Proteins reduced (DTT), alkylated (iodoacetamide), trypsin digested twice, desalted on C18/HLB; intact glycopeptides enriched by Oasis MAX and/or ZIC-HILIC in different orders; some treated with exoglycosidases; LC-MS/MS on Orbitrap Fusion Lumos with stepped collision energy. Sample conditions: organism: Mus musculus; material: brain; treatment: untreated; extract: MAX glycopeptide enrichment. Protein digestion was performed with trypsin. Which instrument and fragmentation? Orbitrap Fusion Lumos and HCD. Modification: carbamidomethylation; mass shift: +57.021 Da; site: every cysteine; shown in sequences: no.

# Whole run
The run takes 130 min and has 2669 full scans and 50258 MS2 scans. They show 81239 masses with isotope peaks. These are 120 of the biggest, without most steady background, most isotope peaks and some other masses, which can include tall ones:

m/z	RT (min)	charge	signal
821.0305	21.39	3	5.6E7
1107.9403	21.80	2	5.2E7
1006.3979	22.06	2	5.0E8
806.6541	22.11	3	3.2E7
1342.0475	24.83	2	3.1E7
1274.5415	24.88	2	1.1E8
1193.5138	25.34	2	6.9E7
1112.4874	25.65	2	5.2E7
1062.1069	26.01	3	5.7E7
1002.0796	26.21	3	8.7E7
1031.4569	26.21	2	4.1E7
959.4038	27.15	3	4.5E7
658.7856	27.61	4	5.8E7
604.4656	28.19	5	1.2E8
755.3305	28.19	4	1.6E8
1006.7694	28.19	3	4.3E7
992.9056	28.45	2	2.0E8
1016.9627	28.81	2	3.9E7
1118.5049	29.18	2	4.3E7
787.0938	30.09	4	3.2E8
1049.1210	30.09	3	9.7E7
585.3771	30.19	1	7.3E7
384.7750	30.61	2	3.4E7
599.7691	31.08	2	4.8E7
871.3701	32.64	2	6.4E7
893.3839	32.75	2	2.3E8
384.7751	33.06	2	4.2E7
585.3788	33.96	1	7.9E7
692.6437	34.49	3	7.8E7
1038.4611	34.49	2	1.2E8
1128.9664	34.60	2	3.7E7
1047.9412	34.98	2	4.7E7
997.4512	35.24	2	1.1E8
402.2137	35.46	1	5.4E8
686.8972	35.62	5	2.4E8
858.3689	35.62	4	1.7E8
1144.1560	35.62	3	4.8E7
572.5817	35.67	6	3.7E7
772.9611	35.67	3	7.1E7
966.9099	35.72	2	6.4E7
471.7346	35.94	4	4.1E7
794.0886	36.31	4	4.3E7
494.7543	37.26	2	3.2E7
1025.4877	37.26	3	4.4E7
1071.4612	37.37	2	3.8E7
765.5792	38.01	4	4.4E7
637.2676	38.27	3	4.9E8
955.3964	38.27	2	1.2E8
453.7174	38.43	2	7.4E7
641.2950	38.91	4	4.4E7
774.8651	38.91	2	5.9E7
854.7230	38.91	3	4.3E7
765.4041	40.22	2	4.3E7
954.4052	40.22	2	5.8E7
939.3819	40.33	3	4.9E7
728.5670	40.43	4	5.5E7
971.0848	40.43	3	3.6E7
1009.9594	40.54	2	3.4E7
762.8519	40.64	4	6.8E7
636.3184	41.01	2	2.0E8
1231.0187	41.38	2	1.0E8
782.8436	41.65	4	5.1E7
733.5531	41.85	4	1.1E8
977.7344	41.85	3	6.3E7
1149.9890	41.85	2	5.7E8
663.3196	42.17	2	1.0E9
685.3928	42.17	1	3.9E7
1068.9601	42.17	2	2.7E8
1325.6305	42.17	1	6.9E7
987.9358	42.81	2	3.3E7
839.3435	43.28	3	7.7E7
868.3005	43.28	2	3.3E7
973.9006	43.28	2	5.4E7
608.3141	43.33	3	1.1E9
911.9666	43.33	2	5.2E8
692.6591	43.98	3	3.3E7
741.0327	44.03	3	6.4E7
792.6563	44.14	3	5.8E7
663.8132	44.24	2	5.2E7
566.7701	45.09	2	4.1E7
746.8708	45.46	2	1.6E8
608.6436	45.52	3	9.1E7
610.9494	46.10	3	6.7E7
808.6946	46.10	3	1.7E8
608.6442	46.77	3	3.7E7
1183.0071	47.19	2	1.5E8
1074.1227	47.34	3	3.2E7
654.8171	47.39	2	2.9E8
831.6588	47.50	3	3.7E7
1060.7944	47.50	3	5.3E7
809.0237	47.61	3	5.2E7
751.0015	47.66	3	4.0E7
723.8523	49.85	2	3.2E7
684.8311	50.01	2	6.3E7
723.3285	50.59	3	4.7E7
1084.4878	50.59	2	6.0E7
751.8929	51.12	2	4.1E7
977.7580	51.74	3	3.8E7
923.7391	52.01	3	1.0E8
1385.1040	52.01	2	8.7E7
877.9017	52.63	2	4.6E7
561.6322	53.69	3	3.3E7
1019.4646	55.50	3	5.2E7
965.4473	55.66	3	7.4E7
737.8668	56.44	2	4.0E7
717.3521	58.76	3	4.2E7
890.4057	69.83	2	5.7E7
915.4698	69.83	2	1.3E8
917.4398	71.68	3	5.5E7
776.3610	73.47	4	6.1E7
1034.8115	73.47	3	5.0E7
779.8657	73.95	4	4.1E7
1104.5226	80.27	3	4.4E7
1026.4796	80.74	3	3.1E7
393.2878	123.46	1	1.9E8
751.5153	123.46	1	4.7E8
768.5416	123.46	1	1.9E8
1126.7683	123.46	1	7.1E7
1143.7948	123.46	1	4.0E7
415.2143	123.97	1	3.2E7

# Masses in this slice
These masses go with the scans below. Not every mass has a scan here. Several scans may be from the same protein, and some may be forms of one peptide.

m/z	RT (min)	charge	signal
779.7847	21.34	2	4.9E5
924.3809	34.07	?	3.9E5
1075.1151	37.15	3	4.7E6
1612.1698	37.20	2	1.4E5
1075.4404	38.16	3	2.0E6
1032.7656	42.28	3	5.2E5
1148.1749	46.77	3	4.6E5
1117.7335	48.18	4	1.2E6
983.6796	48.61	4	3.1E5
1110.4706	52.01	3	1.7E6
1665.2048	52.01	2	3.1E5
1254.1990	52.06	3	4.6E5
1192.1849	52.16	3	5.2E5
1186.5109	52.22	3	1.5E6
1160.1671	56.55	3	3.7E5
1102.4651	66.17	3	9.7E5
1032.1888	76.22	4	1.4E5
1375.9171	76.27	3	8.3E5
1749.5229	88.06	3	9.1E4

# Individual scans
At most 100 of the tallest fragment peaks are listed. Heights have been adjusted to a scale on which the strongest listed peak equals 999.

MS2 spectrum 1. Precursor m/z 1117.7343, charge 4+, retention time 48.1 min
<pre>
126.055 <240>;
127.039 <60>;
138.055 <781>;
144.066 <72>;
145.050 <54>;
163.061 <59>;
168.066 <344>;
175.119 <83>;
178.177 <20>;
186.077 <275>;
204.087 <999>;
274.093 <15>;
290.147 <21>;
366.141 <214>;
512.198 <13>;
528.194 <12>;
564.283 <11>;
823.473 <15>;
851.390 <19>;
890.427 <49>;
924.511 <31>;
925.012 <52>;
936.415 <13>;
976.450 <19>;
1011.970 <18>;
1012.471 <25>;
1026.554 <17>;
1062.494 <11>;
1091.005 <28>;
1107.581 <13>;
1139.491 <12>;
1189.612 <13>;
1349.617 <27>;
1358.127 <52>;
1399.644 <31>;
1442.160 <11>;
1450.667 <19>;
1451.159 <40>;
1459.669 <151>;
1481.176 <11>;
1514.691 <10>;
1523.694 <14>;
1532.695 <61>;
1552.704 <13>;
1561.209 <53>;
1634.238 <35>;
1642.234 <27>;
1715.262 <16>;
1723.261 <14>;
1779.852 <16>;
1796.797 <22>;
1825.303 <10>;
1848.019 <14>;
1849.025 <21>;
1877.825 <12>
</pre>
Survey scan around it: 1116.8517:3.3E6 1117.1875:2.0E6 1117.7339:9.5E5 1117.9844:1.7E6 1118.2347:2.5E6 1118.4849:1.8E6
Assigned peaks:
m/z 175.119: y(1) +R
m/z 290.147: y(2) +D
m/z 851.390: y(7)
m/z 1779.852: y(15)
m/z 890.427: y(15)++
m/z 976.450: y(17)++ +GD
m/z 1011.970: y(18)++ +A
m/z 1062.494: y(19)++ +T
m/z 1091.005: y(20)++ +G
m/z 936.415: b(10)
m/z 138.055: ox HexNAc fragment
m/z 144.066: ox HexNAc fragment
m/z 168.066: ox HexNAc-2H2O
m/z 186.077: ox HexNAc-H2O
m/z 204.087: ox HexNAc
m/z 366.141: ox HexHexNAc
m/z 512.198: ox HexHexNAcFuc
m/z 528.194: ox Hex2HexNAc
m/z 1358.127: Y0++
m/z 1459.669: Y1++
m/z 1532.695: Y1+Fuc++
m/z 1561.209: Y2++
m/z 1634.238: Y2+Fuc++
m/z 1642.234: Y3++
m/z 1723.261: Y4++
m/z 1012.471: y(18)++ isotope
Possible identities:
- IGSYNGTAGDSLSYHQGRPFSTEDR carrying about 1753 Da of N-glycan of unsettled composition (90%)
Protein: Tenascin-R (Tnr, Q8BYI9)

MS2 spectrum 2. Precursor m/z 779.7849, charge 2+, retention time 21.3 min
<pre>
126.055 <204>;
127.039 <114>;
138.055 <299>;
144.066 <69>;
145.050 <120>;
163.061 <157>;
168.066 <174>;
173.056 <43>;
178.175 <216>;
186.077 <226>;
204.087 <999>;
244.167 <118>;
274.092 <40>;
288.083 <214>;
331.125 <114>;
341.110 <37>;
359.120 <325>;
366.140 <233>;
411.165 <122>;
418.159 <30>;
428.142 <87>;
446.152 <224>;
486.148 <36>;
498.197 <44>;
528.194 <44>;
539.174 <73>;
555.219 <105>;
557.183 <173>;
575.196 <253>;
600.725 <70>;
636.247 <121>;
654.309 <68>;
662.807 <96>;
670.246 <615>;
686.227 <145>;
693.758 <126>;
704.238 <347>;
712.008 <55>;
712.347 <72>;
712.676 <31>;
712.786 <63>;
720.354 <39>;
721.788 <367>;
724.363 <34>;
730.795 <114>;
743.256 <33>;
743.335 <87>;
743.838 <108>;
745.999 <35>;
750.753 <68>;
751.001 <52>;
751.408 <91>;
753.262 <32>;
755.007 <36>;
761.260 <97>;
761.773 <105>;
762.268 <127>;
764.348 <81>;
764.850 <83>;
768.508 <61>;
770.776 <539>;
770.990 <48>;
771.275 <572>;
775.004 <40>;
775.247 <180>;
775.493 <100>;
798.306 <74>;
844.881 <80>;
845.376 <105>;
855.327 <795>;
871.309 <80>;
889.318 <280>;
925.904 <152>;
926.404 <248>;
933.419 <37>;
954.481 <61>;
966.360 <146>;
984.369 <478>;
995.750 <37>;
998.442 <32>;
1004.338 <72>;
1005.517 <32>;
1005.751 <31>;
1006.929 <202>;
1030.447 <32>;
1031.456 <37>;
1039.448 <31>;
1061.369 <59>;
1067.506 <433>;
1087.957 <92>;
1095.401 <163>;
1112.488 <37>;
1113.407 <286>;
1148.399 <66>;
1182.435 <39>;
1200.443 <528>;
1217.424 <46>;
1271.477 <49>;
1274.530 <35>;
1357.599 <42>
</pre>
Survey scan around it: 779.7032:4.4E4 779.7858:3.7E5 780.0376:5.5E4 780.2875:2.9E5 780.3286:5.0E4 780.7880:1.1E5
Assigned peaks: no assignments
Possible identities: unidentified

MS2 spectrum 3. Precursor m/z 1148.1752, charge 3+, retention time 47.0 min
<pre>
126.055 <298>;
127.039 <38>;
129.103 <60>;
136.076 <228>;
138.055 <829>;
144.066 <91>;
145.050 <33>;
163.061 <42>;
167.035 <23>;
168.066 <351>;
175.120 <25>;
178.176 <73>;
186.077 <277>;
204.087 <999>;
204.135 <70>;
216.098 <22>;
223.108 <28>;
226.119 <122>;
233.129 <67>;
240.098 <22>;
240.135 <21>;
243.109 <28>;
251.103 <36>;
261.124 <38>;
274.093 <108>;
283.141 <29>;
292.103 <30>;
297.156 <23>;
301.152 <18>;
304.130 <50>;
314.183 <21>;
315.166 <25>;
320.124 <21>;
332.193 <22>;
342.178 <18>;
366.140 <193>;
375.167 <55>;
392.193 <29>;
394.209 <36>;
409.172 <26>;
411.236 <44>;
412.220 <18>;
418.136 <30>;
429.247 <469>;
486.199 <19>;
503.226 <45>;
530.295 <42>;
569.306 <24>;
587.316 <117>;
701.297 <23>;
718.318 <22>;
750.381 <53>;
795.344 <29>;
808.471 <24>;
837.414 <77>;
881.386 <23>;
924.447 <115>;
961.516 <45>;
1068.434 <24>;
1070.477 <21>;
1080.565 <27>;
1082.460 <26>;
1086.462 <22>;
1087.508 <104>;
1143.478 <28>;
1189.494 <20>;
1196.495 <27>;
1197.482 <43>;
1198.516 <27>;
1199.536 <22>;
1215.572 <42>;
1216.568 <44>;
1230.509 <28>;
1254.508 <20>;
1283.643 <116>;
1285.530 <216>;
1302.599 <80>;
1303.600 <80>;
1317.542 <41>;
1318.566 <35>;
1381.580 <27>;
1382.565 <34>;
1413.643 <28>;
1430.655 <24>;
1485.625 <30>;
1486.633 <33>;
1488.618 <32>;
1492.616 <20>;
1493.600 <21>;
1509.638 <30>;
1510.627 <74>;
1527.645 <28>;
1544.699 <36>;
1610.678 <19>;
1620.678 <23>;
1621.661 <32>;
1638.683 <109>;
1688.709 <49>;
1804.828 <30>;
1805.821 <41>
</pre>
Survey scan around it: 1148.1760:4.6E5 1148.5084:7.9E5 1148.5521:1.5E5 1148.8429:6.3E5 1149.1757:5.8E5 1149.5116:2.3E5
Assigned peaks:
m/z 204.135: y(2) +GK
m/z 332.193: y(3) +Q
m/z 429.247: y(4) +P
m/z 530.295: y(5) +T
m/z 587.316: y(6) +G
m/z 750.381: y(7) +Y
m/z 837.414: y(8) +S
m/z 924.447: y(9) +S
m/z 1087.508: y(10) +Y
m/z 1215.572: y(11) +Q
m/z 1302.599: y(12) +S
m/z 1430.655: y(13) +Q
m/z 1544.699: y(14) +N
m/z 1804.828: y(16) +PY
m/z 409.172: b(4)
m/z 1068.434: b(10)
m/z 1197.482: b(11) +Q(deam)
m/z 1254.508: b(12) +G
m/z 1382.565: b(13) +Q
m/z 1510.627: b(14) +Q
m/z 1638.683: b(15) +Q
m/z 129.103: y(1)-H2O
m/z 314.183: y(3)-H2O
m/z 315.166: y(3)-NH3
m/z 411.236: y(4)-H2O
m/z 412.220: y(4)-NH3
m/z 569.306: y(6)-H2O
m/z 1070.477: y(10)-NH3
m/z 1413.643: y(13)-NH3
m/z 304.130: b(3)-H2O
m/z 1492.616: b(14)-H2O
m/z 1493.600: b(14)-NH3
m/z 1620.678: b(15)-H2O
m/z 1621.661: b(15)-NH3
m/z 1610.678: a(15)
m/z 283.141: PQG internal
m/z 375.167: PYN internal
m/z 503.226: QPYN internal
m/z 718.318: PYNQSQ internal
m/z 136.076: immonium Y
m/z 1216.568: y(11) isotope
m/z 1303.600: y(12) isotope
m/z 1805.821: y(16) isotope
Possible identities:
- ASYSSGYQSHQ(deam)GQQQPYNQSQYSSYGTPQGK (75%)
- ASYSSGYQ(deam)SHQGQQQPYNQSQYSSYGTPQGK (15%)
Protein: Interleukin enhancer-binding factor 3 (Ilf3, Q9Z1X4)

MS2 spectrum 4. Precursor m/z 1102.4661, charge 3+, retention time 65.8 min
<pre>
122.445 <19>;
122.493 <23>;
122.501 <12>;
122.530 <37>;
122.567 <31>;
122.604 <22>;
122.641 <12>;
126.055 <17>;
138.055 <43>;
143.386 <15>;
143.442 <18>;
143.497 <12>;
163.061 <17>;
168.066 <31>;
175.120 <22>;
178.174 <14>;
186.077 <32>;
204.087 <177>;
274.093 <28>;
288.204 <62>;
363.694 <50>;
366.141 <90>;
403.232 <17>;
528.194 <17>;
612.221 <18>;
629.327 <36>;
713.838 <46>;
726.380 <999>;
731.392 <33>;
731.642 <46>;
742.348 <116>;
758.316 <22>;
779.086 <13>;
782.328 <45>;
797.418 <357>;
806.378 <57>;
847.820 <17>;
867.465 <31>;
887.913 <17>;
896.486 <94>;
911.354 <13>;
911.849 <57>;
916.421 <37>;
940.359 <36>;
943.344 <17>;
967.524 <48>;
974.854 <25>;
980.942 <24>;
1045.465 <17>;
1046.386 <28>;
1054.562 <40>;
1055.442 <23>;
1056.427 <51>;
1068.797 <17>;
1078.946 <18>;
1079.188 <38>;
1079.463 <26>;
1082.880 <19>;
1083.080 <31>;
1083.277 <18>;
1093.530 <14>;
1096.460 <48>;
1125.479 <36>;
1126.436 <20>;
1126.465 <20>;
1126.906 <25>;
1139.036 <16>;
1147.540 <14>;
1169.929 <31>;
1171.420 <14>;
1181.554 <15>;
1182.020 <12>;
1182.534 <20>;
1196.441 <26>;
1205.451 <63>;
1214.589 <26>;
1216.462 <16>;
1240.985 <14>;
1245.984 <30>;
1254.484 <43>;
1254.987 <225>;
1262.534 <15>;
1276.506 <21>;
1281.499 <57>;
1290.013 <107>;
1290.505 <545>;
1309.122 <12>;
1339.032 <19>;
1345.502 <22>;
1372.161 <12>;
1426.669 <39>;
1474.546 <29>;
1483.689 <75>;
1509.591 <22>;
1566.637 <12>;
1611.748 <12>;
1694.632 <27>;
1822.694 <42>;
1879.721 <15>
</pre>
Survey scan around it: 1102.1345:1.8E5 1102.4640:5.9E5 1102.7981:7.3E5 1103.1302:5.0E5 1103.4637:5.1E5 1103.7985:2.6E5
Assigned peaks:
m/z 175.120: y(1) +R
m/z 288.204: y(2) +L
m/z 403.232: y(3) +D
m/z 629.327: y(5) +PE
m/z 726.380: y(6) +P
m/z 363.694: y(6)++
m/z 797.418: y(7) +A
m/z 896.486: y(8) +V
m/z 967.524: y(9) +A
m/z 1054.562: y(10) +S
m/z 1214.589: y(11) +C
m/z 1426.669: y(13) +PD
m/z 713.838: y(13)++
m/z 1483.689: y(14) +G
m/z 742.348: y(14)++
m/z 1611.748: y(15) +Q
m/z 806.378: y(15)++
m/z 887.913: y(16)++ +Y
m/z 916.421: y(17)++ +G
m/z 980.942: y(18)++ +E
m/z 1045.465: y(19)++ +E
m/z 1125.479: y(20)++ +C
m/z 1182.020: y(21)++ +I
m/z 943.344: b(8)
m/z 1056.427: b(9) +I
m/z 1216.462: b(10) +C
m/z 1345.502: b(11) +E
m/z 1474.546: b(12) +E
m/z 1694.632: b(14) +GY
m/z 847.820: b(14)++
m/z 1822.694: b(15) +Q
m/z 911.849: b(15)++
m/z 1879.721: b(16) +G
m/z 940.359: b(16)++
m/z 1169.929: b(20)++
m/z 1205.451: b(21)++ +A
m/z 1254.987: b(22)++ +V
m/z 1290.505: b(23)++ +A
m/z 1339.032: b(24)++ +P
m/z 1509.591: b(27)++ +PED
m/z 1196.441: b(21)-H2O++
m/z 1245.984: b(22)-H2O++
m/z 1281.499: b(23)-H2O++
m/z 1096.460: precursor-H2O+++
Possible identities:
- GHCQ(deam)EGLCICEEGYQGPDCSAVAPPEDLR (45%)
Protein: Tenascin-R (Tnr, Q8BYI9), if the peptide is right

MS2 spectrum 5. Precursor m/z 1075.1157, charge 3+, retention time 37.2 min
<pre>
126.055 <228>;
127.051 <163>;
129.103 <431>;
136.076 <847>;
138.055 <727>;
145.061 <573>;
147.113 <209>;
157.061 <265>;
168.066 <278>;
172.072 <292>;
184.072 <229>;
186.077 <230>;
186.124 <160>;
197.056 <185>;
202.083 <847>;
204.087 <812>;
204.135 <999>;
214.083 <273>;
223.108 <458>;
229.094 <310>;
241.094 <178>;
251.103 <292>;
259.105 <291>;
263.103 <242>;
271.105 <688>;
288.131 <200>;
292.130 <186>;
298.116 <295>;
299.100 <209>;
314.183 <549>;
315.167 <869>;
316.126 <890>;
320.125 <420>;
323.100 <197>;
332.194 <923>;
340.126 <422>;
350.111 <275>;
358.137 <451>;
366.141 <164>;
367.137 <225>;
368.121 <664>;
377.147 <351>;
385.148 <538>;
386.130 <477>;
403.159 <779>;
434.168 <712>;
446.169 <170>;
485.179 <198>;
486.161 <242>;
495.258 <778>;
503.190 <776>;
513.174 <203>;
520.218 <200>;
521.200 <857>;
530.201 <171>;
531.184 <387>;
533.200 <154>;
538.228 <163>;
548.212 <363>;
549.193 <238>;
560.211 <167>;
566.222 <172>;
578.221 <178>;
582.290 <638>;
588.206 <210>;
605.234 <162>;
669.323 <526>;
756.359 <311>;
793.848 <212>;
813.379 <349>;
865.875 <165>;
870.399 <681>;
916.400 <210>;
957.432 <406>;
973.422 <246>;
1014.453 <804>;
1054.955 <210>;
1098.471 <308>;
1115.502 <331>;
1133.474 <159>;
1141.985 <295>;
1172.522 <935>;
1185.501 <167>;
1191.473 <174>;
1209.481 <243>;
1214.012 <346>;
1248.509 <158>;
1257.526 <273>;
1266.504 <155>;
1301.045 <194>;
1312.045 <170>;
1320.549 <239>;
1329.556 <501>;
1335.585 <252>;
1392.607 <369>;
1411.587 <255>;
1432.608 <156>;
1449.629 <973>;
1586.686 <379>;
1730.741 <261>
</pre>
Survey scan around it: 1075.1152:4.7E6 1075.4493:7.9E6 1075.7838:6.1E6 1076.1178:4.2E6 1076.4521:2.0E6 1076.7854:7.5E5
Assigned peaks:
m/z 147.113: y(1) +K
m/z 204.135: y(2) +G
m/z 332.194: y(3) +Q
m/z 495.258: y(4) +Y
m/z 582.290: y(5) +S
m/z 669.323: y(6) +S
m/z 756.359: y(7) +S
m/z 813.379: y(8) +G
m/z 870.399: y(9) +G
m/z 957.432: y(10) +S
m/z 1014.453: y(11) +G
m/z 1115.502: y(12) +T
m/z 1172.522: y(13) +G
m/z 1335.585: y(14) +Y
m/z 1392.607: y(15) +G
m/z 1449.629: y(16) +G
m/z 1586.686: y(17) +H
m/z 793.848: y(17)++
m/z 1730.741: y(19) +GS
m/z 865.875: y(19)++
m/z 916.400: y(20)++ +T
m/z 973.422: y(21)++ +N
m/z 1054.955: y(22)++ +Y
m/z 1098.471: y(23)++ +S
m/z 1141.985: y(24)++ +S
m/z 1185.501: y(25)++ +S
m/z 1214.012: y(26)++ +G
m/z 1257.526: y(27)++ +S
m/z 1301.045: y(28)++ +S
m/z 1329.556: y(29)++ +G
m/z 145.061: b(2) +SG
m/z 202.083: b(3) +G
m/z 316.126: b(4) +N
m/z 403.159: b(5) +S
m/z 566.222: b(6) +Y
m/z 129.103: y(1)-H2O
m/z 186.124: y(2)-H2O
m/z 314.183: y(3)-H2O
m/z 315.167: y(3)-NH3
m/z 1432.608: y(16)-NH3
m/z 1133.474: y(24)-NH3++
m/z 1320.549: y(29)-H2O++
m/z 127.051: b(2)-H2O
m/z 184.072: b(3)-H2O
m/z 298.116: b(4)-H2O
m/z 299.100: b(4)-NH3
m/z 385.148: b(5)-H2O
m/z 386.130: b(5)-NH3
m/z 548.212: b(6)-H2O
m/z 549.193: b(6)-NH3
m/z 605.234: b(7)-H2O
m/z 288.131: a(4)
m/z 538.228: a(6)
m/z 172.072: GN internal
m/z 223.108: SY-CO internal
m/z 229.094: GGN internal
m/z 241.094: GNS-H2O internal
m/z 251.103: SY internal
m/z 259.105: GNS internal
m/z 292.130: YQ internal
m/z 136.076: immonium Y
Possible identities:
- SGGNSYGSSGSSSYNTGSHGGYGTGSGGSSSYQGK (99%)
Protein: Interleukin enhancer-binding factor 3 (Ilf3, Q9Z1X4)

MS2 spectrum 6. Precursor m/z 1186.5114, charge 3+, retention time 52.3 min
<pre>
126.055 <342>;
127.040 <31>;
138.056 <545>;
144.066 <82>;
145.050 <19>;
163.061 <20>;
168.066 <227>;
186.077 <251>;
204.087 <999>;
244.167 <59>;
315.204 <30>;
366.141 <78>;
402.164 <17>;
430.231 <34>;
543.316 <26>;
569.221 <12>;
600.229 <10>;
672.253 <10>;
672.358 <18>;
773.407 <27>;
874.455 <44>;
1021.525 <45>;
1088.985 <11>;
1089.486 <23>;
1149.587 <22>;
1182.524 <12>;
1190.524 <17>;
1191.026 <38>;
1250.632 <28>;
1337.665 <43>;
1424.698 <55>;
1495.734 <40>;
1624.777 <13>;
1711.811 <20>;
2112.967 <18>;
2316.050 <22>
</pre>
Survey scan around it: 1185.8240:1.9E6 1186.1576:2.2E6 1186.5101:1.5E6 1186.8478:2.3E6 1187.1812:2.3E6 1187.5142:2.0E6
Assigned peaks:
m/z 244.167: y(2) +PK
m/z 315.204: y(3) +A
m/z 430.231: y(4) +D
m/z 543.316: y(5) +I
m/z 672.358: y(6) +E
m/z 773.407: y(7) +T
m/z 874.455: y(8) +T
m/z 1021.525: y(9) +F
m/z 1149.587: y(10) +Q
m/z 1250.632: y(11) +T
m/z 1337.665: y(12) +S
m/z 1424.698: y(13) +S
m/z 1495.734: y(14) +A
m/z 1624.777: y(15) +E
m/z 1711.811: y(16) +S
m/z 402.164: b(4)
m/z 600.229: b(6)-H2O
m/z 672.253: b(7)-NH3
m/z 138.056: ox HexNAc fragment
m/z 144.066: ox HexNAc fragment
m/z 168.066: ox HexNAc-2H2O
m/z 186.077: ox HexNAc-H2O
m/z 204.087: ox HexNAc
m/z 366.141: ox HexHexNAc
m/z 2112.967: Y0
m/z 2316.050: Y1
Possible identities:
- GTNESEASSTQFTTEIDAPK plus an N-glycan near 1445 Da; its composition is open (90%)
Protein: Tenascin-R (Tnr, Q8BYI9)

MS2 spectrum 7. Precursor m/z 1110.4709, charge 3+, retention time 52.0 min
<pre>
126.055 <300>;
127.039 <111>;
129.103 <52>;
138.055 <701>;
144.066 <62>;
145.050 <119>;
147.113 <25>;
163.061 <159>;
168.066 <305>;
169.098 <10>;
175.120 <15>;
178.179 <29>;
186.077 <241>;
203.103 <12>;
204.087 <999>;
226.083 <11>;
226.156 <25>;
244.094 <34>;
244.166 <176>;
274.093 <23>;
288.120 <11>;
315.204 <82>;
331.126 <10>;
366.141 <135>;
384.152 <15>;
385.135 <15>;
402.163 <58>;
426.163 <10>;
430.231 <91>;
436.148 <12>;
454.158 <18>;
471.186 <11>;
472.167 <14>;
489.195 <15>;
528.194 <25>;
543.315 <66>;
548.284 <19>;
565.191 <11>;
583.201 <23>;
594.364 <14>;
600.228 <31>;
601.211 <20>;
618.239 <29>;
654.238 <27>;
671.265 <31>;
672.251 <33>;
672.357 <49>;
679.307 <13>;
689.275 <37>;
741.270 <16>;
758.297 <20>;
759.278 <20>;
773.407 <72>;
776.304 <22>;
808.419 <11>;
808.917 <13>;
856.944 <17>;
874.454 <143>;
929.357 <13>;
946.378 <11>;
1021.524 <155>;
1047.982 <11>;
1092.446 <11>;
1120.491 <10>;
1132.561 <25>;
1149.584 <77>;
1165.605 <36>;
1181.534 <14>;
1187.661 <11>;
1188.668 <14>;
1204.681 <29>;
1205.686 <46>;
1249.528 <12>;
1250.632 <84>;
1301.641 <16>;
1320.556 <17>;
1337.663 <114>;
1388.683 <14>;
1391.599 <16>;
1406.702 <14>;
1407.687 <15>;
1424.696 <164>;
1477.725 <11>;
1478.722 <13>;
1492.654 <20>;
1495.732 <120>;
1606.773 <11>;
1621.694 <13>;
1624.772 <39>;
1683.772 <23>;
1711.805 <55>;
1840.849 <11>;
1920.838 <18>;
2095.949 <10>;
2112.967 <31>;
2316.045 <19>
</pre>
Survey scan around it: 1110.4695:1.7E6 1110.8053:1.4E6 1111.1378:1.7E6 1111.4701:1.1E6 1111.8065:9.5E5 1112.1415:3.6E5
Assigned peaks:
m/z 147.113: y(1) +K
m/z 244.166: y(2) +P
m/z 315.204: y(3) +A
m/z 430.231: y(4) +D
m/z 543.315: y(5) +I
m/z 672.357: y(6) +E
m/z 773.407: y(7) +T
m/z 874.454: y(8) +T
m/z 1021.524: y(9) +F
m/z 1149.584: y(10) +Q
m/z 1250.632: y(11) +T
m/z 1337.663: y(12) +S
m/z 1424.696: y(13) +S
m/z 1495.732: y(14) +A
m/z 1624.772: y(15) +E
m/z 1711.805: y(16) +S
m/z 1840.849: y(17) +E
m/z 402.163: b(4)
m/z 489.195: b(5) +S
m/z 618.239: b(6) +E
m/z 689.275: b(7) +A
m/z 776.304: b(8) +S
m/z 1092.446: b(11) +STQ
m/z 129.103: y(1)-H2O
m/z 226.156: y(2)-H2O
m/z 1132.561: y(10)-NH3
m/z 1477.725: y(14)-H2O
m/z 1606.773: y(15)-H2O
m/z 384.152: b(4)-H2O
m/z 385.135: b(4)-NH3
m/z 471.186: b(5)-H2O
m/z 472.167: b(5)-NH3
m/z 600.228: b(6)-H2O
m/z 601.211: b(6)-NH3
m/z 671.265: b(7)-H2O
m/z 672.251: b(7)-NH3
m/z 758.297: b(8)-H2O
m/z 759.278: b(8)-NH3
m/z 946.378: b(10)-H2O
m/z 138.055: ox HexNAc fragment
m/z 144.066: ox HexNAc fragment
m/z 168.066: ox HexNAc-2H2O
m/z 186.077: ox HexNAc-H2O
m/z 204.087: ox HexNAc
m/z 366.141: ox HexHexNAc
m/z 528.194: ox Hex2HexNAc
m/z 2112.967: Y0
m/z 2316.045: Y1
m/z 169.098: AP internal
m/z 203.103: TT internal
m/z 226.083: NE-H2O internal
m/z 244.094: NE internal
m/z 288.120: SEA internal
m/z 331.126: NES internal
m/z 1478.722: y(14)-H2O isotope
Possible identities:
- GTN(HexNAc2Hex5)ESEASSTQFTTEIDAPK (90%)
Protein: Tenascin-R (Tnr, Q8BYI9)

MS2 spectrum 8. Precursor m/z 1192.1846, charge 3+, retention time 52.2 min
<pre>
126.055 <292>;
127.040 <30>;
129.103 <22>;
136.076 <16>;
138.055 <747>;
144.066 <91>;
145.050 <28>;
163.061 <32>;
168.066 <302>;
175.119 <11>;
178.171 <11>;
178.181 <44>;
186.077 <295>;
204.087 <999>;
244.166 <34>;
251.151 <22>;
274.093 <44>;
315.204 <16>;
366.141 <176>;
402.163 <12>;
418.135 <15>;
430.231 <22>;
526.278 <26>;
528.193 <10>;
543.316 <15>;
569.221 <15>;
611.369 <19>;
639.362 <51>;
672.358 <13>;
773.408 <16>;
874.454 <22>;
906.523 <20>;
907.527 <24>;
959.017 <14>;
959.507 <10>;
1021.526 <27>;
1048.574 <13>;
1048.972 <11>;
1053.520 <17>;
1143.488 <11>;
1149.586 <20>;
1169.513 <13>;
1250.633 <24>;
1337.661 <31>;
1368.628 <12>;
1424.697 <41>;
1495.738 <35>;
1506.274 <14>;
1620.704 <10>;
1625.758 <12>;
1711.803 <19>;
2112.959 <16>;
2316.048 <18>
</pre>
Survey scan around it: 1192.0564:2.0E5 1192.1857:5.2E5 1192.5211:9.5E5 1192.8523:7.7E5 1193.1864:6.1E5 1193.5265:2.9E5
Assigned peaks:
m/z 244.166: y(2) +PK
m/z 315.204: y(3) +A
m/z 430.231: y(4) +D
m/z 543.316: y(5) +I
m/z 672.358: y(6) +E
m/z 773.408: y(7) +T
m/z 874.454: y(8) +T
m/z 1021.526: y(9) +F
m/z 1149.586: y(10) +Q
m/z 1250.633: y(11) +T
m/z 1337.661: y(12) +S
m/z 1424.697: y(13) +S
m/z 1495.738: y(14) +A
m/z 1711.803: y(16) +SE
m/z 402.163: b(4)
m/z 129.103: y(1)-H2O
m/z 138.055: ox HexNAc fragment
m/z 144.066: ox HexNAc fragment
m/z 168.066: ox HexNAc-2H2O
m/z 186.077: ox HexNAc-H2O
m/z 204.087: ox HexNAc
m/z 366.141: ox HexHexNAc
m/z 528.193: ox Hex2HexNAc
m/z 2112.959: Y0
m/z 2316.048: Y1
Possible identities:
- GTNESEASSTQFTTEIDAPK plus an N-glycan near 1461 Da; its composition is open, taking the precursor as the M+1 isotope peak (90%)
Protein: Tenascin-R (Tnr, Q8BYI9)

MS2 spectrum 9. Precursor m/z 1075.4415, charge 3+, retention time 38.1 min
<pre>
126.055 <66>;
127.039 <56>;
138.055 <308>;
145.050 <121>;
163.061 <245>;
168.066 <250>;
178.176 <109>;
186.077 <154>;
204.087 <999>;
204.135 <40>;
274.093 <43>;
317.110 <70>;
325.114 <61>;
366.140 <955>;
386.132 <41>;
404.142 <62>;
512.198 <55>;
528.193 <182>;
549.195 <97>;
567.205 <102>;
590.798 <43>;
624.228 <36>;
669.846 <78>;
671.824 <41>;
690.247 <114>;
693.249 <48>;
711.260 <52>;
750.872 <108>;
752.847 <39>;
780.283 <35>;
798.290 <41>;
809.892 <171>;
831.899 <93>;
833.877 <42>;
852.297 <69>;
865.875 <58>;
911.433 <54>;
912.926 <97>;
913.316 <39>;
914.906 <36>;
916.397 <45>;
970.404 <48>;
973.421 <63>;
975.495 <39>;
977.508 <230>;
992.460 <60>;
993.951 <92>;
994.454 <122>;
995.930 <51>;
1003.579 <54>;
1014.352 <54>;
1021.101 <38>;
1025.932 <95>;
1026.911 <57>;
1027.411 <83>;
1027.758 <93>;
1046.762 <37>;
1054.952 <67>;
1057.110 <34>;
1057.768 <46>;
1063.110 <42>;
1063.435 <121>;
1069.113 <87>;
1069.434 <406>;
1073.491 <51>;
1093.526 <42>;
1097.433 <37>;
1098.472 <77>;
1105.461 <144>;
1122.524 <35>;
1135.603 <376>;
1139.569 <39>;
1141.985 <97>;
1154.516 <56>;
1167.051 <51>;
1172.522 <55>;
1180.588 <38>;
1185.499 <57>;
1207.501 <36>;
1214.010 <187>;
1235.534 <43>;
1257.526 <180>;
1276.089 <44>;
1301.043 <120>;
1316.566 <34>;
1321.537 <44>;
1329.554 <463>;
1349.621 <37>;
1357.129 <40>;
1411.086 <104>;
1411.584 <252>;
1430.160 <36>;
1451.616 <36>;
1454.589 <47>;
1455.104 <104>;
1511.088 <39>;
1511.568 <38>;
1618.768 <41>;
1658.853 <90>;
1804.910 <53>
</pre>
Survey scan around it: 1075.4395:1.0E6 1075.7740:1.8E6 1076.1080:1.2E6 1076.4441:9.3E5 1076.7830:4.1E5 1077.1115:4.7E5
Compared with scan 5, this peptide measures about 0.98 Da heavier. The peaks in common include scan 5's y(22)++, y(23)++, y(24)++, y(25)++, y(26)++, y(27)++, y(28)++ and y(29)++. Moved by the same mass: that scan's b(4) to 317.110, b(5) to 404.142, b(6) to 567.205.
Assigned peaks:
m/z 204.135: y(2) +GK
m/z 1172.522: y(13)
m/z 865.875: y(19)++
m/z 916.397: y(20)++ +T
m/z 973.421: y(21)++ +N
m/z 1054.952: y(22)++ +Y
m/z 1098.472: y(23)++ +S
m/z 1141.985: y(24)++ +S
m/z 1185.499: y(25)++ +S
m/z 1214.010: y(26)++ +G
m/z 1257.526: y(27)++ +S
m/z 1301.043: y(28)++ +S
m/z 1329.554: y(29)++ +G
m/z 1411.086: y(30)++ +Y
m/z 317.110: b(4)
m/z 404.142: b(5) +S
m/z 567.205: b(6) +Y
m/z 624.228: b(7) +G
m/z 711.260: b(8) +S
m/z 798.290: b(9) +S
m/z 1511.088: b(33)++
m/z 1154.516: y(13)-H2O
m/z 386.132: b(5)-H2O
m/z 549.195: b(6)-H2O
m/z 693.249: b(8)-H2O
m/z 780.283: b(9)-H2O
m/z 1069.434: precursor-H2O+++
m/z 1411.584: y(30)++ isotope
Possible identities:
- SGGN(deam)SYGSSGSSSYNTGSHGGYGTGSGGSSSYQGK (85%)
Protein: Interleukin enhancer-binding factor 3 (Ilf3, Q9Z1X4)

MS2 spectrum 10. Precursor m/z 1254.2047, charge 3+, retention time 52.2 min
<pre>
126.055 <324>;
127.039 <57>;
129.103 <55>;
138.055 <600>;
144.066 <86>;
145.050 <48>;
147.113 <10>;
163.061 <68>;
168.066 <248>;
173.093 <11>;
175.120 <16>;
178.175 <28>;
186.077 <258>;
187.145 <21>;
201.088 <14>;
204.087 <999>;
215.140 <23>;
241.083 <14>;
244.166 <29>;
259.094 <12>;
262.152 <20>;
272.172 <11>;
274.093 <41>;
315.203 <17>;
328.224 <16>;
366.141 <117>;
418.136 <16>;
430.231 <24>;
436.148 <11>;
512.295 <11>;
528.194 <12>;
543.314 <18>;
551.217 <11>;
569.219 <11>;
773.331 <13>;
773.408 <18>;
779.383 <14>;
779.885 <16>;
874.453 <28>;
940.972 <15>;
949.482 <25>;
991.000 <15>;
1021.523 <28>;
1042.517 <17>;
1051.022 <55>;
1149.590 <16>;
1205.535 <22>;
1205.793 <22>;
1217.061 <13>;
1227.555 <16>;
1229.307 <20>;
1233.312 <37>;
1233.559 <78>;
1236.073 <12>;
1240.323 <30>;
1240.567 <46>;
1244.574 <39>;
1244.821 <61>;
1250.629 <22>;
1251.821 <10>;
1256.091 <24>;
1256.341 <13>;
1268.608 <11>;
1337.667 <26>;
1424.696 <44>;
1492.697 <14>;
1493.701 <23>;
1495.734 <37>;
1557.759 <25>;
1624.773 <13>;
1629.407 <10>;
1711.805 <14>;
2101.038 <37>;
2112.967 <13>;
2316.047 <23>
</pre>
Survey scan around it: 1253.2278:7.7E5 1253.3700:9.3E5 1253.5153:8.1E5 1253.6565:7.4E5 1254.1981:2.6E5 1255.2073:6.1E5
Assigned peaks:
m/z 147.113: y(1) +K
m/z 244.166: y(2) +P
m/z 315.203: y(3) +A
m/z 430.231: y(4) +D
m/z 543.314: y(5) +I
m/z 773.408: y(7) +TE
m/z 874.453: y(8) +T
m/z 1021.523: y(9) +F
m/z 1149.590: y(10) +Q
m/z 1250.629: y(11) +T
m/z 1337.667: y(12) +S
m/z 1424.696: y(13) +S
m/z 1495.734: y(14) +A
m/z 1624.773: y(15) +E
m/z 1711.805: y(16) +S
m/z 129.103: y(1)-H2O
m/z 138.055: ox HexNAc fragment
m/z 144.066: ox HexNAc fragment
m/z 168.066: ox HexNAc-2H2O
m/z 186.077: ox HexNAc-H2O
m/z 204.087: ox HexNAc
m/z 366.141: ox HexHexNAc
m/z 528.194: ox Hex2HexNAc
m/z 2112.967: Y0
m/z 2316.047: Y1
m/z 173.093: EA-CO internal
m/z 201.088: EA internal
Possible identities:
- GTNESEASSTQFTTEIDAPK with an N-glycan of about 1648 Da, composition not settled (90%)
Protein: Tenascin-R (Tnr, Q8BYI9)

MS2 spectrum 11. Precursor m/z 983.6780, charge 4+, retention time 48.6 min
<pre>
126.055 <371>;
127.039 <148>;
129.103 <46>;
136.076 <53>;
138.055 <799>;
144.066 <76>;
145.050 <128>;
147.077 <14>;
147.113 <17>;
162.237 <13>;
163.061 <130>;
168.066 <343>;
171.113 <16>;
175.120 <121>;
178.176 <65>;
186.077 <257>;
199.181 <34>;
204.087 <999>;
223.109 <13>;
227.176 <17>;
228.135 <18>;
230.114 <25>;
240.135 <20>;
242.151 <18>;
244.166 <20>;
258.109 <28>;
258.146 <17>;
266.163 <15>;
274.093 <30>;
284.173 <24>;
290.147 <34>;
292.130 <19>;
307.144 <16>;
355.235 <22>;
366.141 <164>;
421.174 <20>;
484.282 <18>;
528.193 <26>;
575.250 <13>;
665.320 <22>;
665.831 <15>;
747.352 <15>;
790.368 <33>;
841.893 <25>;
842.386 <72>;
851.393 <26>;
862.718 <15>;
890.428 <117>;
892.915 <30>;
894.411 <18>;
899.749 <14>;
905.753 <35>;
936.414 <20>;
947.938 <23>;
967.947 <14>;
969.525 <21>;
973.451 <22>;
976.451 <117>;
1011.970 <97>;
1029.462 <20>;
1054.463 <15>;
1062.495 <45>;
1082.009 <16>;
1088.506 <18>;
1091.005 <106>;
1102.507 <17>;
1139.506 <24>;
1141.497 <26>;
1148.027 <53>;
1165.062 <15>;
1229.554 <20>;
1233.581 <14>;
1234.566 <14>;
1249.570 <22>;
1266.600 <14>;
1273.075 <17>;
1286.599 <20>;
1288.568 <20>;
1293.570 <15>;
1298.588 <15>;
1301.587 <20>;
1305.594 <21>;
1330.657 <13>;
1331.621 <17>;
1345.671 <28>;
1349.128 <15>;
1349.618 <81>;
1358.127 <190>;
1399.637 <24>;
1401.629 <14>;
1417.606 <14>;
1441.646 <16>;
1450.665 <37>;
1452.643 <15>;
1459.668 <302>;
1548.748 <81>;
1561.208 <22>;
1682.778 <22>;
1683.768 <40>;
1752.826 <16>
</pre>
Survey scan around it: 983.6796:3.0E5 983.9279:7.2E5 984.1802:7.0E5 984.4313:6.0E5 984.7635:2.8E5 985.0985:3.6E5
Assigned peaks:
m/z 175.120: y(1) +R
m/z 290.147: y(2) +D
m/z 851.393: y(7)
m/z 665.320: y(11)++
m/z 790.368: y(13)++ +SY
m/z 890.428: y(15)++ +SL
m/z 947.938: y(16)++ +D
m/z 976.451: y(17)++ +G
m/z 1011.970: y(18)++ +A
m/z 1062.495: y(19)++ +T
m/z 1091.005: y(20)++ +G
m/z 1148.027: y(21)++ +N
m/z 1229.554: y(22)++ +Y
m/z 1273.075: y(23)++ +S
m/z 1301.587: y(24)++ +G
m/z 171.113: b(2) +IG
m/z 258.146: b(3) +S
m/z 936.414: b(10)
m/z 967.947: y(17)-NH3++
m/z 1082.009: y(20)-H2O++
m/z 1139.506: y(21)-NH3++
m/z 240.135: b(3)-H2O
m/z 575.250: b(6)-NH3
m/z 138.055: ox HexNAc fragment
m/z 144.066: ox HexNAc fragment
m/z 168.066: ox HexNAc-2H2O
m/z 186.077: ox HexNAc-H2O
m/z 204.087: ox HexNAc
m/z 366.141: ox HexHexNAc
m/z 528.193: ox Hex2HexNAc
m/z 905.753: Y0+++
m/z 973.451: Y1+++
m/z 1358.127: Y0++
m/z 1459.668: Y1++
m/z 1561.208: Y2++
m/z 230.114: GTA internal
m/z 136.076: immonium Y
Possible identities:
- IGSYNGTAGDSLSYHQGRPFSTEDR carrying about 1216 Da of N-glycan of unsettled composition (90%)
Protein: Tenascin-R (Tnr, Q8BYI9)

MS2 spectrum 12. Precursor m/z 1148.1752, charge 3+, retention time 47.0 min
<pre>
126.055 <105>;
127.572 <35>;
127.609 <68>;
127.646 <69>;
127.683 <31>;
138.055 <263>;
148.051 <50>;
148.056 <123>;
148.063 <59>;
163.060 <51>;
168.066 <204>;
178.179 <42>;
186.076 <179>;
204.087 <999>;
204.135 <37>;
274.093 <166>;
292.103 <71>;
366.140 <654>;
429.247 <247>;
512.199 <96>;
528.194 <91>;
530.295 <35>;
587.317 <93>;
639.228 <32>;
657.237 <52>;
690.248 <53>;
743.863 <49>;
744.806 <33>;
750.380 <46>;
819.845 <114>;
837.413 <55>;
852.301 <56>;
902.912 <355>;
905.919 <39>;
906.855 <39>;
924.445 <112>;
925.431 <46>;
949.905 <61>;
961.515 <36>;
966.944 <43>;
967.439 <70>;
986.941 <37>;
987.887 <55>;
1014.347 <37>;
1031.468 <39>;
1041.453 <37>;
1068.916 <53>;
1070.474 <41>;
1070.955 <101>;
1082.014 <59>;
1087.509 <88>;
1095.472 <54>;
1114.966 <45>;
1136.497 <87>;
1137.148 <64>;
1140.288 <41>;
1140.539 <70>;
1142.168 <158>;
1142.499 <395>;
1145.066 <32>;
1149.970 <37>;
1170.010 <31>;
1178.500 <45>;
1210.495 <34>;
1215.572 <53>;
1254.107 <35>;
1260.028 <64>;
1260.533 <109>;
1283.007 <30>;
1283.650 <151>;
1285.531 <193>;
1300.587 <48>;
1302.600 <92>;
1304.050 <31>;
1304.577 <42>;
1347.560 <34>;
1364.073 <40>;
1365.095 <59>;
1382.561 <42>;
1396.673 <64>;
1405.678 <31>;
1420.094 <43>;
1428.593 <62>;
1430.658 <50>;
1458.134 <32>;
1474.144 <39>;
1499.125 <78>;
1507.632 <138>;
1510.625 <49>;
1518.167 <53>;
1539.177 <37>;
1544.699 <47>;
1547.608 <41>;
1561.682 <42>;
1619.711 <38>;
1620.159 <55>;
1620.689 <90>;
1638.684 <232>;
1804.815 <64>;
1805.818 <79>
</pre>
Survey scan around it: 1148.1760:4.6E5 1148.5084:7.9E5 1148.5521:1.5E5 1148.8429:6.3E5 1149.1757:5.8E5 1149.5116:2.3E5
Assigned peaks:
m/z 204.135: y(2) +GK
m/z 429.247: y(4) +PQ
m/z 530.295: y(5) +T
m/z 587.317: y(6) +G
m/z 750.380: y(7) +Y
m/z 837.413: y(8) +S
m/z 924.445: y(9) +S
m/z 1087.509: y(10) +Y
m/z 1215.572: y(11) +Q
m/z 1302.600: y(12) +S
m/z 1430.658: y(13) +Q
m/z 1544.699: y(14) +N
m/z 1804.815: y(16) +PY
m/z 902.912: y(16)++
m/z 966.944: y(17)++ +Q
m/z 1474.144: y(26)++
m/z 1382.561: b(13)
m/z 1510.625: b(14) +Q
m/z 1638.684: b(15) +Q
m/z 819.845: b(15)++
m/z 949.905: b(17)++ +PY
m/z 1070.955: b(19)++ +NQ
m/z 1178.500: b(21)++ +SQ
m/z 1260.028: b(22)++ +Y
m/z 1428.593: b(25)++ +SSY
m/z 1507.632: b(27)++ +GT
m/z 1070.474: y(10)-NH3
m/z 1420.094: b(25)-NH3++
m/z 1499.125: b(27)-NH3++
m/z 1142.168: precursor-H2O+++
m/z 1142.499: precursor-NH3+++
m/z 967.439: y(17)++ isotope
m/z 1260.533: b(22)++ isotope
m/z 1805.818: y(16) isotope
Possible identities:
- ASYSSGYQSHQ(deam)GQQQPYNQSQYSSYGTPQGK (30%)
- ASYSSGYQSHQGQ(deam)QQPYNQSQYSSYGTPQGK (30%)
- ASYSSGYQ(deam)SHQGQQQPYNQSQYSSYGTPQGK (30%)
Protein: Interleukin enhancer-binding factor 3 (Ilf3, Q9Z1X4)

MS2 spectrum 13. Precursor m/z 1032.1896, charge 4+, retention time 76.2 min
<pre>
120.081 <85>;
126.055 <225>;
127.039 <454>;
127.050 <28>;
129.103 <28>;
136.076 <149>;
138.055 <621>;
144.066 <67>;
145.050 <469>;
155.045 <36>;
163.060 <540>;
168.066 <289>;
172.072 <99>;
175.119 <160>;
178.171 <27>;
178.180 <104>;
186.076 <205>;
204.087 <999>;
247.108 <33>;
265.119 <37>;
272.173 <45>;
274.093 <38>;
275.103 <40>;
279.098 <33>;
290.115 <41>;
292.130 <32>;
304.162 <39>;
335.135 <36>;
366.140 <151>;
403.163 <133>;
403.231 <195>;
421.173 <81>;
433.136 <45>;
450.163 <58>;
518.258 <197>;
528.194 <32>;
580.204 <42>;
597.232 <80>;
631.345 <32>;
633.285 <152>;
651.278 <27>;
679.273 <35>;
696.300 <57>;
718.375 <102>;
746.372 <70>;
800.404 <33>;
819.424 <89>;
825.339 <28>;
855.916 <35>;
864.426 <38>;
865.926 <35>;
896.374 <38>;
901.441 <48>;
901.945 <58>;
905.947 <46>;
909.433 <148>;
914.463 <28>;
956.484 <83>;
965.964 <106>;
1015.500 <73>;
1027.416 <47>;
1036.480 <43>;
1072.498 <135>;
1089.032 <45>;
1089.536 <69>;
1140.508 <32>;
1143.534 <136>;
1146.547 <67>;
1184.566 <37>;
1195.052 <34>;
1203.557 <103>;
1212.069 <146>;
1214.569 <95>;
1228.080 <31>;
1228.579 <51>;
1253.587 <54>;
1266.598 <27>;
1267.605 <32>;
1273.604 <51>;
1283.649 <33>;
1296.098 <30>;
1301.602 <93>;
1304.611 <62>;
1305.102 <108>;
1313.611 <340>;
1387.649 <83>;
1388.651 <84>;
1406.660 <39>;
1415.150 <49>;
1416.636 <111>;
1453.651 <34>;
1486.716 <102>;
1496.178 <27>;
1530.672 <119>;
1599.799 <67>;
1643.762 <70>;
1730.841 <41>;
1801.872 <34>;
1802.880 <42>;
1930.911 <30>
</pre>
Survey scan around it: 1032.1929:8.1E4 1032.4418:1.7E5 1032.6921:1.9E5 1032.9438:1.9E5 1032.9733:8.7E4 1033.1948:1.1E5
Assigned peaks:
m/z 175.119: y(1) +R
m/z 304.162: y(2) +E
m/z 403.231: y(3) +V
m/z 518.258: y(4) +D
m/z 631.345: y(5) +L
m/z 718.375: y(6) +S
m/z 819.424: y(7) +T
m/z 956.484: y(8) +H
m/z 1184.566: y(10) +NN
m/z 864.426: y(15)++
m/z 172.072: b(2) +GN
m/z 335.135: b(3) +Y
m/z 450.163: b(4) +D
m/z 597.232: b(5) +F
m/z 696.300: b(6) +V
m/z 825.339: b(7) +E
m/z 896.374: b(8) +A
m/z 1027.416: b(9) +M
m/z 1140.508: b(10) +I
m/z 1266.598: y(11)-NH3
m/z 855.916: y(15)-NH3++
m/z 155.045: b(2)-NH3
m/z 433.136: b(4)-NH3
m/z 580.204: b(5)-NH3
m/z 679.273: b(6)-NH3
m/z 138.055: ox HexNAc fragment
m/z 144.066: ox HexNAc fragment
m/z 168.066: ox HexNAc-2H2O
m/z 186.076: ox HexNAc-H2O
m/z 204.087: ox HexNAc
m/z 366.140: ox HexHexNAc
m/z 528.194: ox Hex2HexNAc
m/z 1212.069: Y0++
m/z 1313.611: Y1++
m/z 1415.150: Y2++
m/z 1496.178: Y3++
m/z 279.098: YD internal
m/z 120.081: immonium F
m/z 136.076: immonium Y
m/z 1267.605: y(11)-NH3 isotope
Possible identities:
- GNYDFVEAMIVNN(HexNAc2Hex8)HTSLDVER (90%)
Protein: Neutral cholesterol ester hydrolase 1 (Nceh1, Q8BLF1)

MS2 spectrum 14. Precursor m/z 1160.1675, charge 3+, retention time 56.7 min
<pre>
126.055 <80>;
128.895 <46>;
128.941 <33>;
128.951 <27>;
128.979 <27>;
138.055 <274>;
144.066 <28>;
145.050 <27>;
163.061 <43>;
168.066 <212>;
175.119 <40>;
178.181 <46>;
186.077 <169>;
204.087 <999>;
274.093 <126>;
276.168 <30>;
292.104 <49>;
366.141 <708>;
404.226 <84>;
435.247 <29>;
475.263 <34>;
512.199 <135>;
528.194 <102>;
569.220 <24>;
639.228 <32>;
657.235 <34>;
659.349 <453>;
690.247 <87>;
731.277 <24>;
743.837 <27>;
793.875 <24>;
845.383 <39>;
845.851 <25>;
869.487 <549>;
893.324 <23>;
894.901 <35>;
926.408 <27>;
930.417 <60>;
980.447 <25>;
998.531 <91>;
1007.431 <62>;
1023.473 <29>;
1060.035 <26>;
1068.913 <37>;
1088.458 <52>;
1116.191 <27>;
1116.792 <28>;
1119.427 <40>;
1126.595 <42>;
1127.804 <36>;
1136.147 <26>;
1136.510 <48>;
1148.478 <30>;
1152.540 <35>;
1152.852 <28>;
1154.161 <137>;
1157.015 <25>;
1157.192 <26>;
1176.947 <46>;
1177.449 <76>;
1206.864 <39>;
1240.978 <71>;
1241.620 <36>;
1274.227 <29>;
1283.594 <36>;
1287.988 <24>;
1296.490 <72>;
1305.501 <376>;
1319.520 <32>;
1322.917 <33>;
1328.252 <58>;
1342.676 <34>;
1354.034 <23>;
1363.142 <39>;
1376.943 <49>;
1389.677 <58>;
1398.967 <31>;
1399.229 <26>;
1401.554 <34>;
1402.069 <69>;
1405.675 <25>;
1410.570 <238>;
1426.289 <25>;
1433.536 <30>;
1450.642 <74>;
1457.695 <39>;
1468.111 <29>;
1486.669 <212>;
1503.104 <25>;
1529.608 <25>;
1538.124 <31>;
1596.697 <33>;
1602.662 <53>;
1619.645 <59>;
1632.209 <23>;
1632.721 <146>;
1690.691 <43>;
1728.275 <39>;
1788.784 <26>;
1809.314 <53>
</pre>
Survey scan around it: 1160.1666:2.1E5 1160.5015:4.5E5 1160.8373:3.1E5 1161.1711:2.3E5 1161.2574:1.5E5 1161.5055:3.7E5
Assigned peaks:
m/z 175.119: y(1) +R
m/z 276.168: y(2) +T
m/z 404.226: y(4) +GA
m/z 475.263: y(5) +A
m/z 659.349: y(7) +PS
m/z 869.487: y(9) +PL
m/z 435.247: y(9)++
m/z 998.531: y(10) +E
m/z 1126.595: y(11) +Q
m/z 1241.620: y(12) +D
m/z 1342.676: y(13) +T
m/z 1457.695: y(14) +D
m/z 793.875: y(15)++ +E
m/z 1788.784: y(17) +SD
m/z 894.901: y(17)++
m/z 930.417: y(18)++ +A
m/z 1023.473: y(20)++ +SV
m/z 1632.209: y(30)++
m/z 1433.536: b(12)
m/z 1619.645: b(14) +SV
m/z 1690.691: b(15) +A
m/z 845.851: b(15)++
m/z 1068.913: b(19)++
m/z 1119.427: b(20)++ +T
m/z 1176.947: b(21)++ +D
m/z 1240.978: b(22)++ +Q
m/z 1305.501: b(23)++ +E
m/z 1354.034: b(24)++ +P
m/z 1410.570: b(25)++ +L
m/z 1538.124: b(28)++ +PSA
m/z 512.199: b(9)-NH3++
m/z 569.220: b(10)-H2O++
m/z 1296.490: b(23)-H2O++
m/z 1401.554: b(25)-H2O++
m/z 1402.069: b(25)-NH3++
m/z 1529.608: b(28)-NH3++
m/z 1154.161: precursor-H2O+++
m/z 1177.449: b(21)++ isotope
Possible identities:
- SQSELDDQHDYDSVASDEDTDQEPLPSAGATR (99%)
Protein: ARF GTPase-activating protein GIT1 (Git1, Q68FF6)

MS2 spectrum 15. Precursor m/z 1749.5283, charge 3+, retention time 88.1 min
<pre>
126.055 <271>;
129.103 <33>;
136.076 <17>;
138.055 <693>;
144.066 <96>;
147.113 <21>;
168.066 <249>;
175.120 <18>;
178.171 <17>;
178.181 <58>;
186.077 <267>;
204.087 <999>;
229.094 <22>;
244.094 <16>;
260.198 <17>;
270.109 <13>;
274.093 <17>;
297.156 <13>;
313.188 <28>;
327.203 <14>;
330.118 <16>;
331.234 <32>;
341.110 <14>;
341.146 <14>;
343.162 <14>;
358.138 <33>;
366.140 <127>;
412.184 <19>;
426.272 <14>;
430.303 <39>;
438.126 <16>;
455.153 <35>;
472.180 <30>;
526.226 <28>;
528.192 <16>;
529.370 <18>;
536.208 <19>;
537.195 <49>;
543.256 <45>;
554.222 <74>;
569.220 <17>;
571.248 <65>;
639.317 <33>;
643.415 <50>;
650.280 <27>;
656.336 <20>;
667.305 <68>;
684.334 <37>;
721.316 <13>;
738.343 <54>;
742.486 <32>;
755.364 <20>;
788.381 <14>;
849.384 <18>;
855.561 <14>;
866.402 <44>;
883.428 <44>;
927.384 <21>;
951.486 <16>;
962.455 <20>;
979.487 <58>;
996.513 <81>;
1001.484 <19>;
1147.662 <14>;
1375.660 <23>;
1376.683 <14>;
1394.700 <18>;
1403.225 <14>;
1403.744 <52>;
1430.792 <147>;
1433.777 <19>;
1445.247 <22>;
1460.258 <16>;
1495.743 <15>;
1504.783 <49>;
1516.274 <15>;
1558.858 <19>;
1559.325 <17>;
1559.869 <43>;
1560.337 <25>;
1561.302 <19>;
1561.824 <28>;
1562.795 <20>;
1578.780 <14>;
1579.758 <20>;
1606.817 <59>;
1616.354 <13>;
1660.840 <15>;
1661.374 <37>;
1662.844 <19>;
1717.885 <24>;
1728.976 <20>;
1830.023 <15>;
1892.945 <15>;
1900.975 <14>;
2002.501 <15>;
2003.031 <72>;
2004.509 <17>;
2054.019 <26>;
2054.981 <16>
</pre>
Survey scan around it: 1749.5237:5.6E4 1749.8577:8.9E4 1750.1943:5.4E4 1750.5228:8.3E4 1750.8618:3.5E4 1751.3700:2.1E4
Assigned peaks:
m/z 147.113: y(1) +K
m/z 260.198: y(2) +L
m/z 331.234: y(3) +A
m/z 430.303: y(4) +V
m/z 529.370: y(5) +V
m/z 643.415: y(6) +N
m/z 742.486: y(7) +V
m/z 855.561: y(8) +I
m/z 1147.662: y(10) +EY
m/z 1430.792: y(13) +PGE
m/z 1728.976: y(16) +GLK
m/z 1830.023: y(17) +T
m/z 1403.225: y(26)++
m/z 1559.325: y(29)++ +AQL
m/z 229.094: b(2) +NN
m/z 358.138: b(3) +E
m/z 472.180: b(5) +GG
m/z 571.248: b(6) +V
m/z 684.334: b(7) +I
m/z 755.364: b(8) +A
m/z 883.428: b(9) +Q
m/z 996.513: b(10) +L
m/z 1394.700: b(14)
m/z 1495.743: b(15) +T
m/z 129.103: y(1)-H2O
m/z 341.110: b(3)-NH3
m/z 455.153: b(5)-NH3
m/z 554.222: b(6)-NH3
m/z 667.305: b(7)-NH3
m/z 738.343: b(8)-NH3
m/z 866.402: b(9)-NH3
m/z 979.487: b(10)-NH3
m/z 1376.683: b(14)-H2O
m/z 2054.981: b(20)-H2O
m/z 543.256: a(6)
m/z 656.336: a(7)
m/z 138.055: ox HexNAc fragment
m/z 144.066: ox HexNAc fragment
m/z 168.066: ox HexNAc-2H2O
m/z 186.077: ox HexNAc-H2O
m/z 204.087: ox HexNAc
m/z 366.140: ox HexHexNAc
m/z 528.192: ox Hex2HexNAc
m/z 1900.975: Y0++
m/z 2002.501: Y1++
m/z 244.094: NE internal
m/z 313.188: IAQ internal
m/z 327.203: IVN internal
m/z 343.162: EGGV internal
m/z 426.272: IAQL internal
m/z 136.076: immonium Y
Possible identities:
- NNEGGVIAQLPSDVTSFNQTGLKPGEEYIVNVVALK with an N-glycan of about 1445 Da, composition not settled, taking the precursor as the M+1 isotope peak (90%)
Protein: Tenascin-R (Tnr, Q8BYI9)

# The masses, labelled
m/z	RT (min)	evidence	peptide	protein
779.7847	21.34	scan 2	no label	-
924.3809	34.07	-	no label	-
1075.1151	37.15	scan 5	SGGNSYGSSGSSSYNTGSHGGYGTGSGGSSSYQGK	Ilf3
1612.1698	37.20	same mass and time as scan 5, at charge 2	SGGNSYGSSGSSSYNTGSHGGYGTGSGGSSSYQGK	Ilf3
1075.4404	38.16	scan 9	SGGN(deam)SYGSSGSSSYNTGSHGGYGTGSGGSSSYQGK	Ilf3
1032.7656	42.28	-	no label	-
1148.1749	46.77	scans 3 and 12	ASYSSGYQSHQ(deam)GQQQPYNQSQYSSYGTPQGK (site uncertain)	Ilf3
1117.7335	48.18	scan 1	IGSYNGTAGDSLSYHQGRPFSTEDR plus an N-glycan near 1753 Da; its composition is open	Tnr
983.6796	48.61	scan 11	IGSYNGTAGDSLSYHQGRPFSTEDR carrying about 1216 Da of N-glycan of unsettled composition	Tnr
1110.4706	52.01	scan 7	GTN(HexNAc2Hex5)ESEASSTQFTTEIDAPK	Tnr
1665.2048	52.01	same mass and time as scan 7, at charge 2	GTN(HexNAc2Hex5)ESEASSTQFTTEIDAPK	Tnr
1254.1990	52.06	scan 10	GTNESEASSTQFTTEIDAPK with an N-glycan of about 1648 Da, composition not settled	Tnr
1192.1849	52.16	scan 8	GTNESEASSTQFTTEIDAPK plus an N-glycan near 1461 Da; its composition is open, taking the precursor as the M+1 isotope peak	Tnr
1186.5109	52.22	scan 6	GTNESEASSTQFTTEIDAPK carrying about 1445 Da of N-glycan of unsettled composition	Tnr
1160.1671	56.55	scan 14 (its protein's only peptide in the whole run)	SQSELDDQHDYDSVASDEDTDQEPLPSAGATR	Git1 (rests on one peptide)
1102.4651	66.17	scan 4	GHCQ(deam)EGLCICEEGYQGPDCSAVAPPEDLR (only a guess)	Tnr, if the peptide is right
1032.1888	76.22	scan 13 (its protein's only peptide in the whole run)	GNYDFVEAMIVNN(HexNAc2Hex8)HTSLDVER	Nceh1 (rests on one peptide)
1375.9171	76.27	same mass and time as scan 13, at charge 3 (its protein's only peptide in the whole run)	GNYDFVEAMIVNN(HexNAc2Hex8)HTSLDVER	Nceh1 (rests on one peptide)
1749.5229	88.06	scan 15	NNEGGVIAQLPSDVTSFNQTGLKPGEEYIVNVVALK with an N-glycan of about 1445 Da, composition not settled, taking the precursor as the M+1 isotope peak	Tnr

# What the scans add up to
- Scans 1, 6, 7, 8, 10, 11 and 15: 3 peptides of Tenascin-R (Tnr, Q8BYI9). These scans cover residues 453-488, 579-598 and 1257-1281 of its 1358 residues. Scan 4 may belong here too.
- Scans 3, 5, 9 and 12: 2 peptides of Interleukin enhancer-binding factor 3 (Ilf3, Q9Z1X4). These scans cover residues 744-774 and 818-852 of its 898 residues.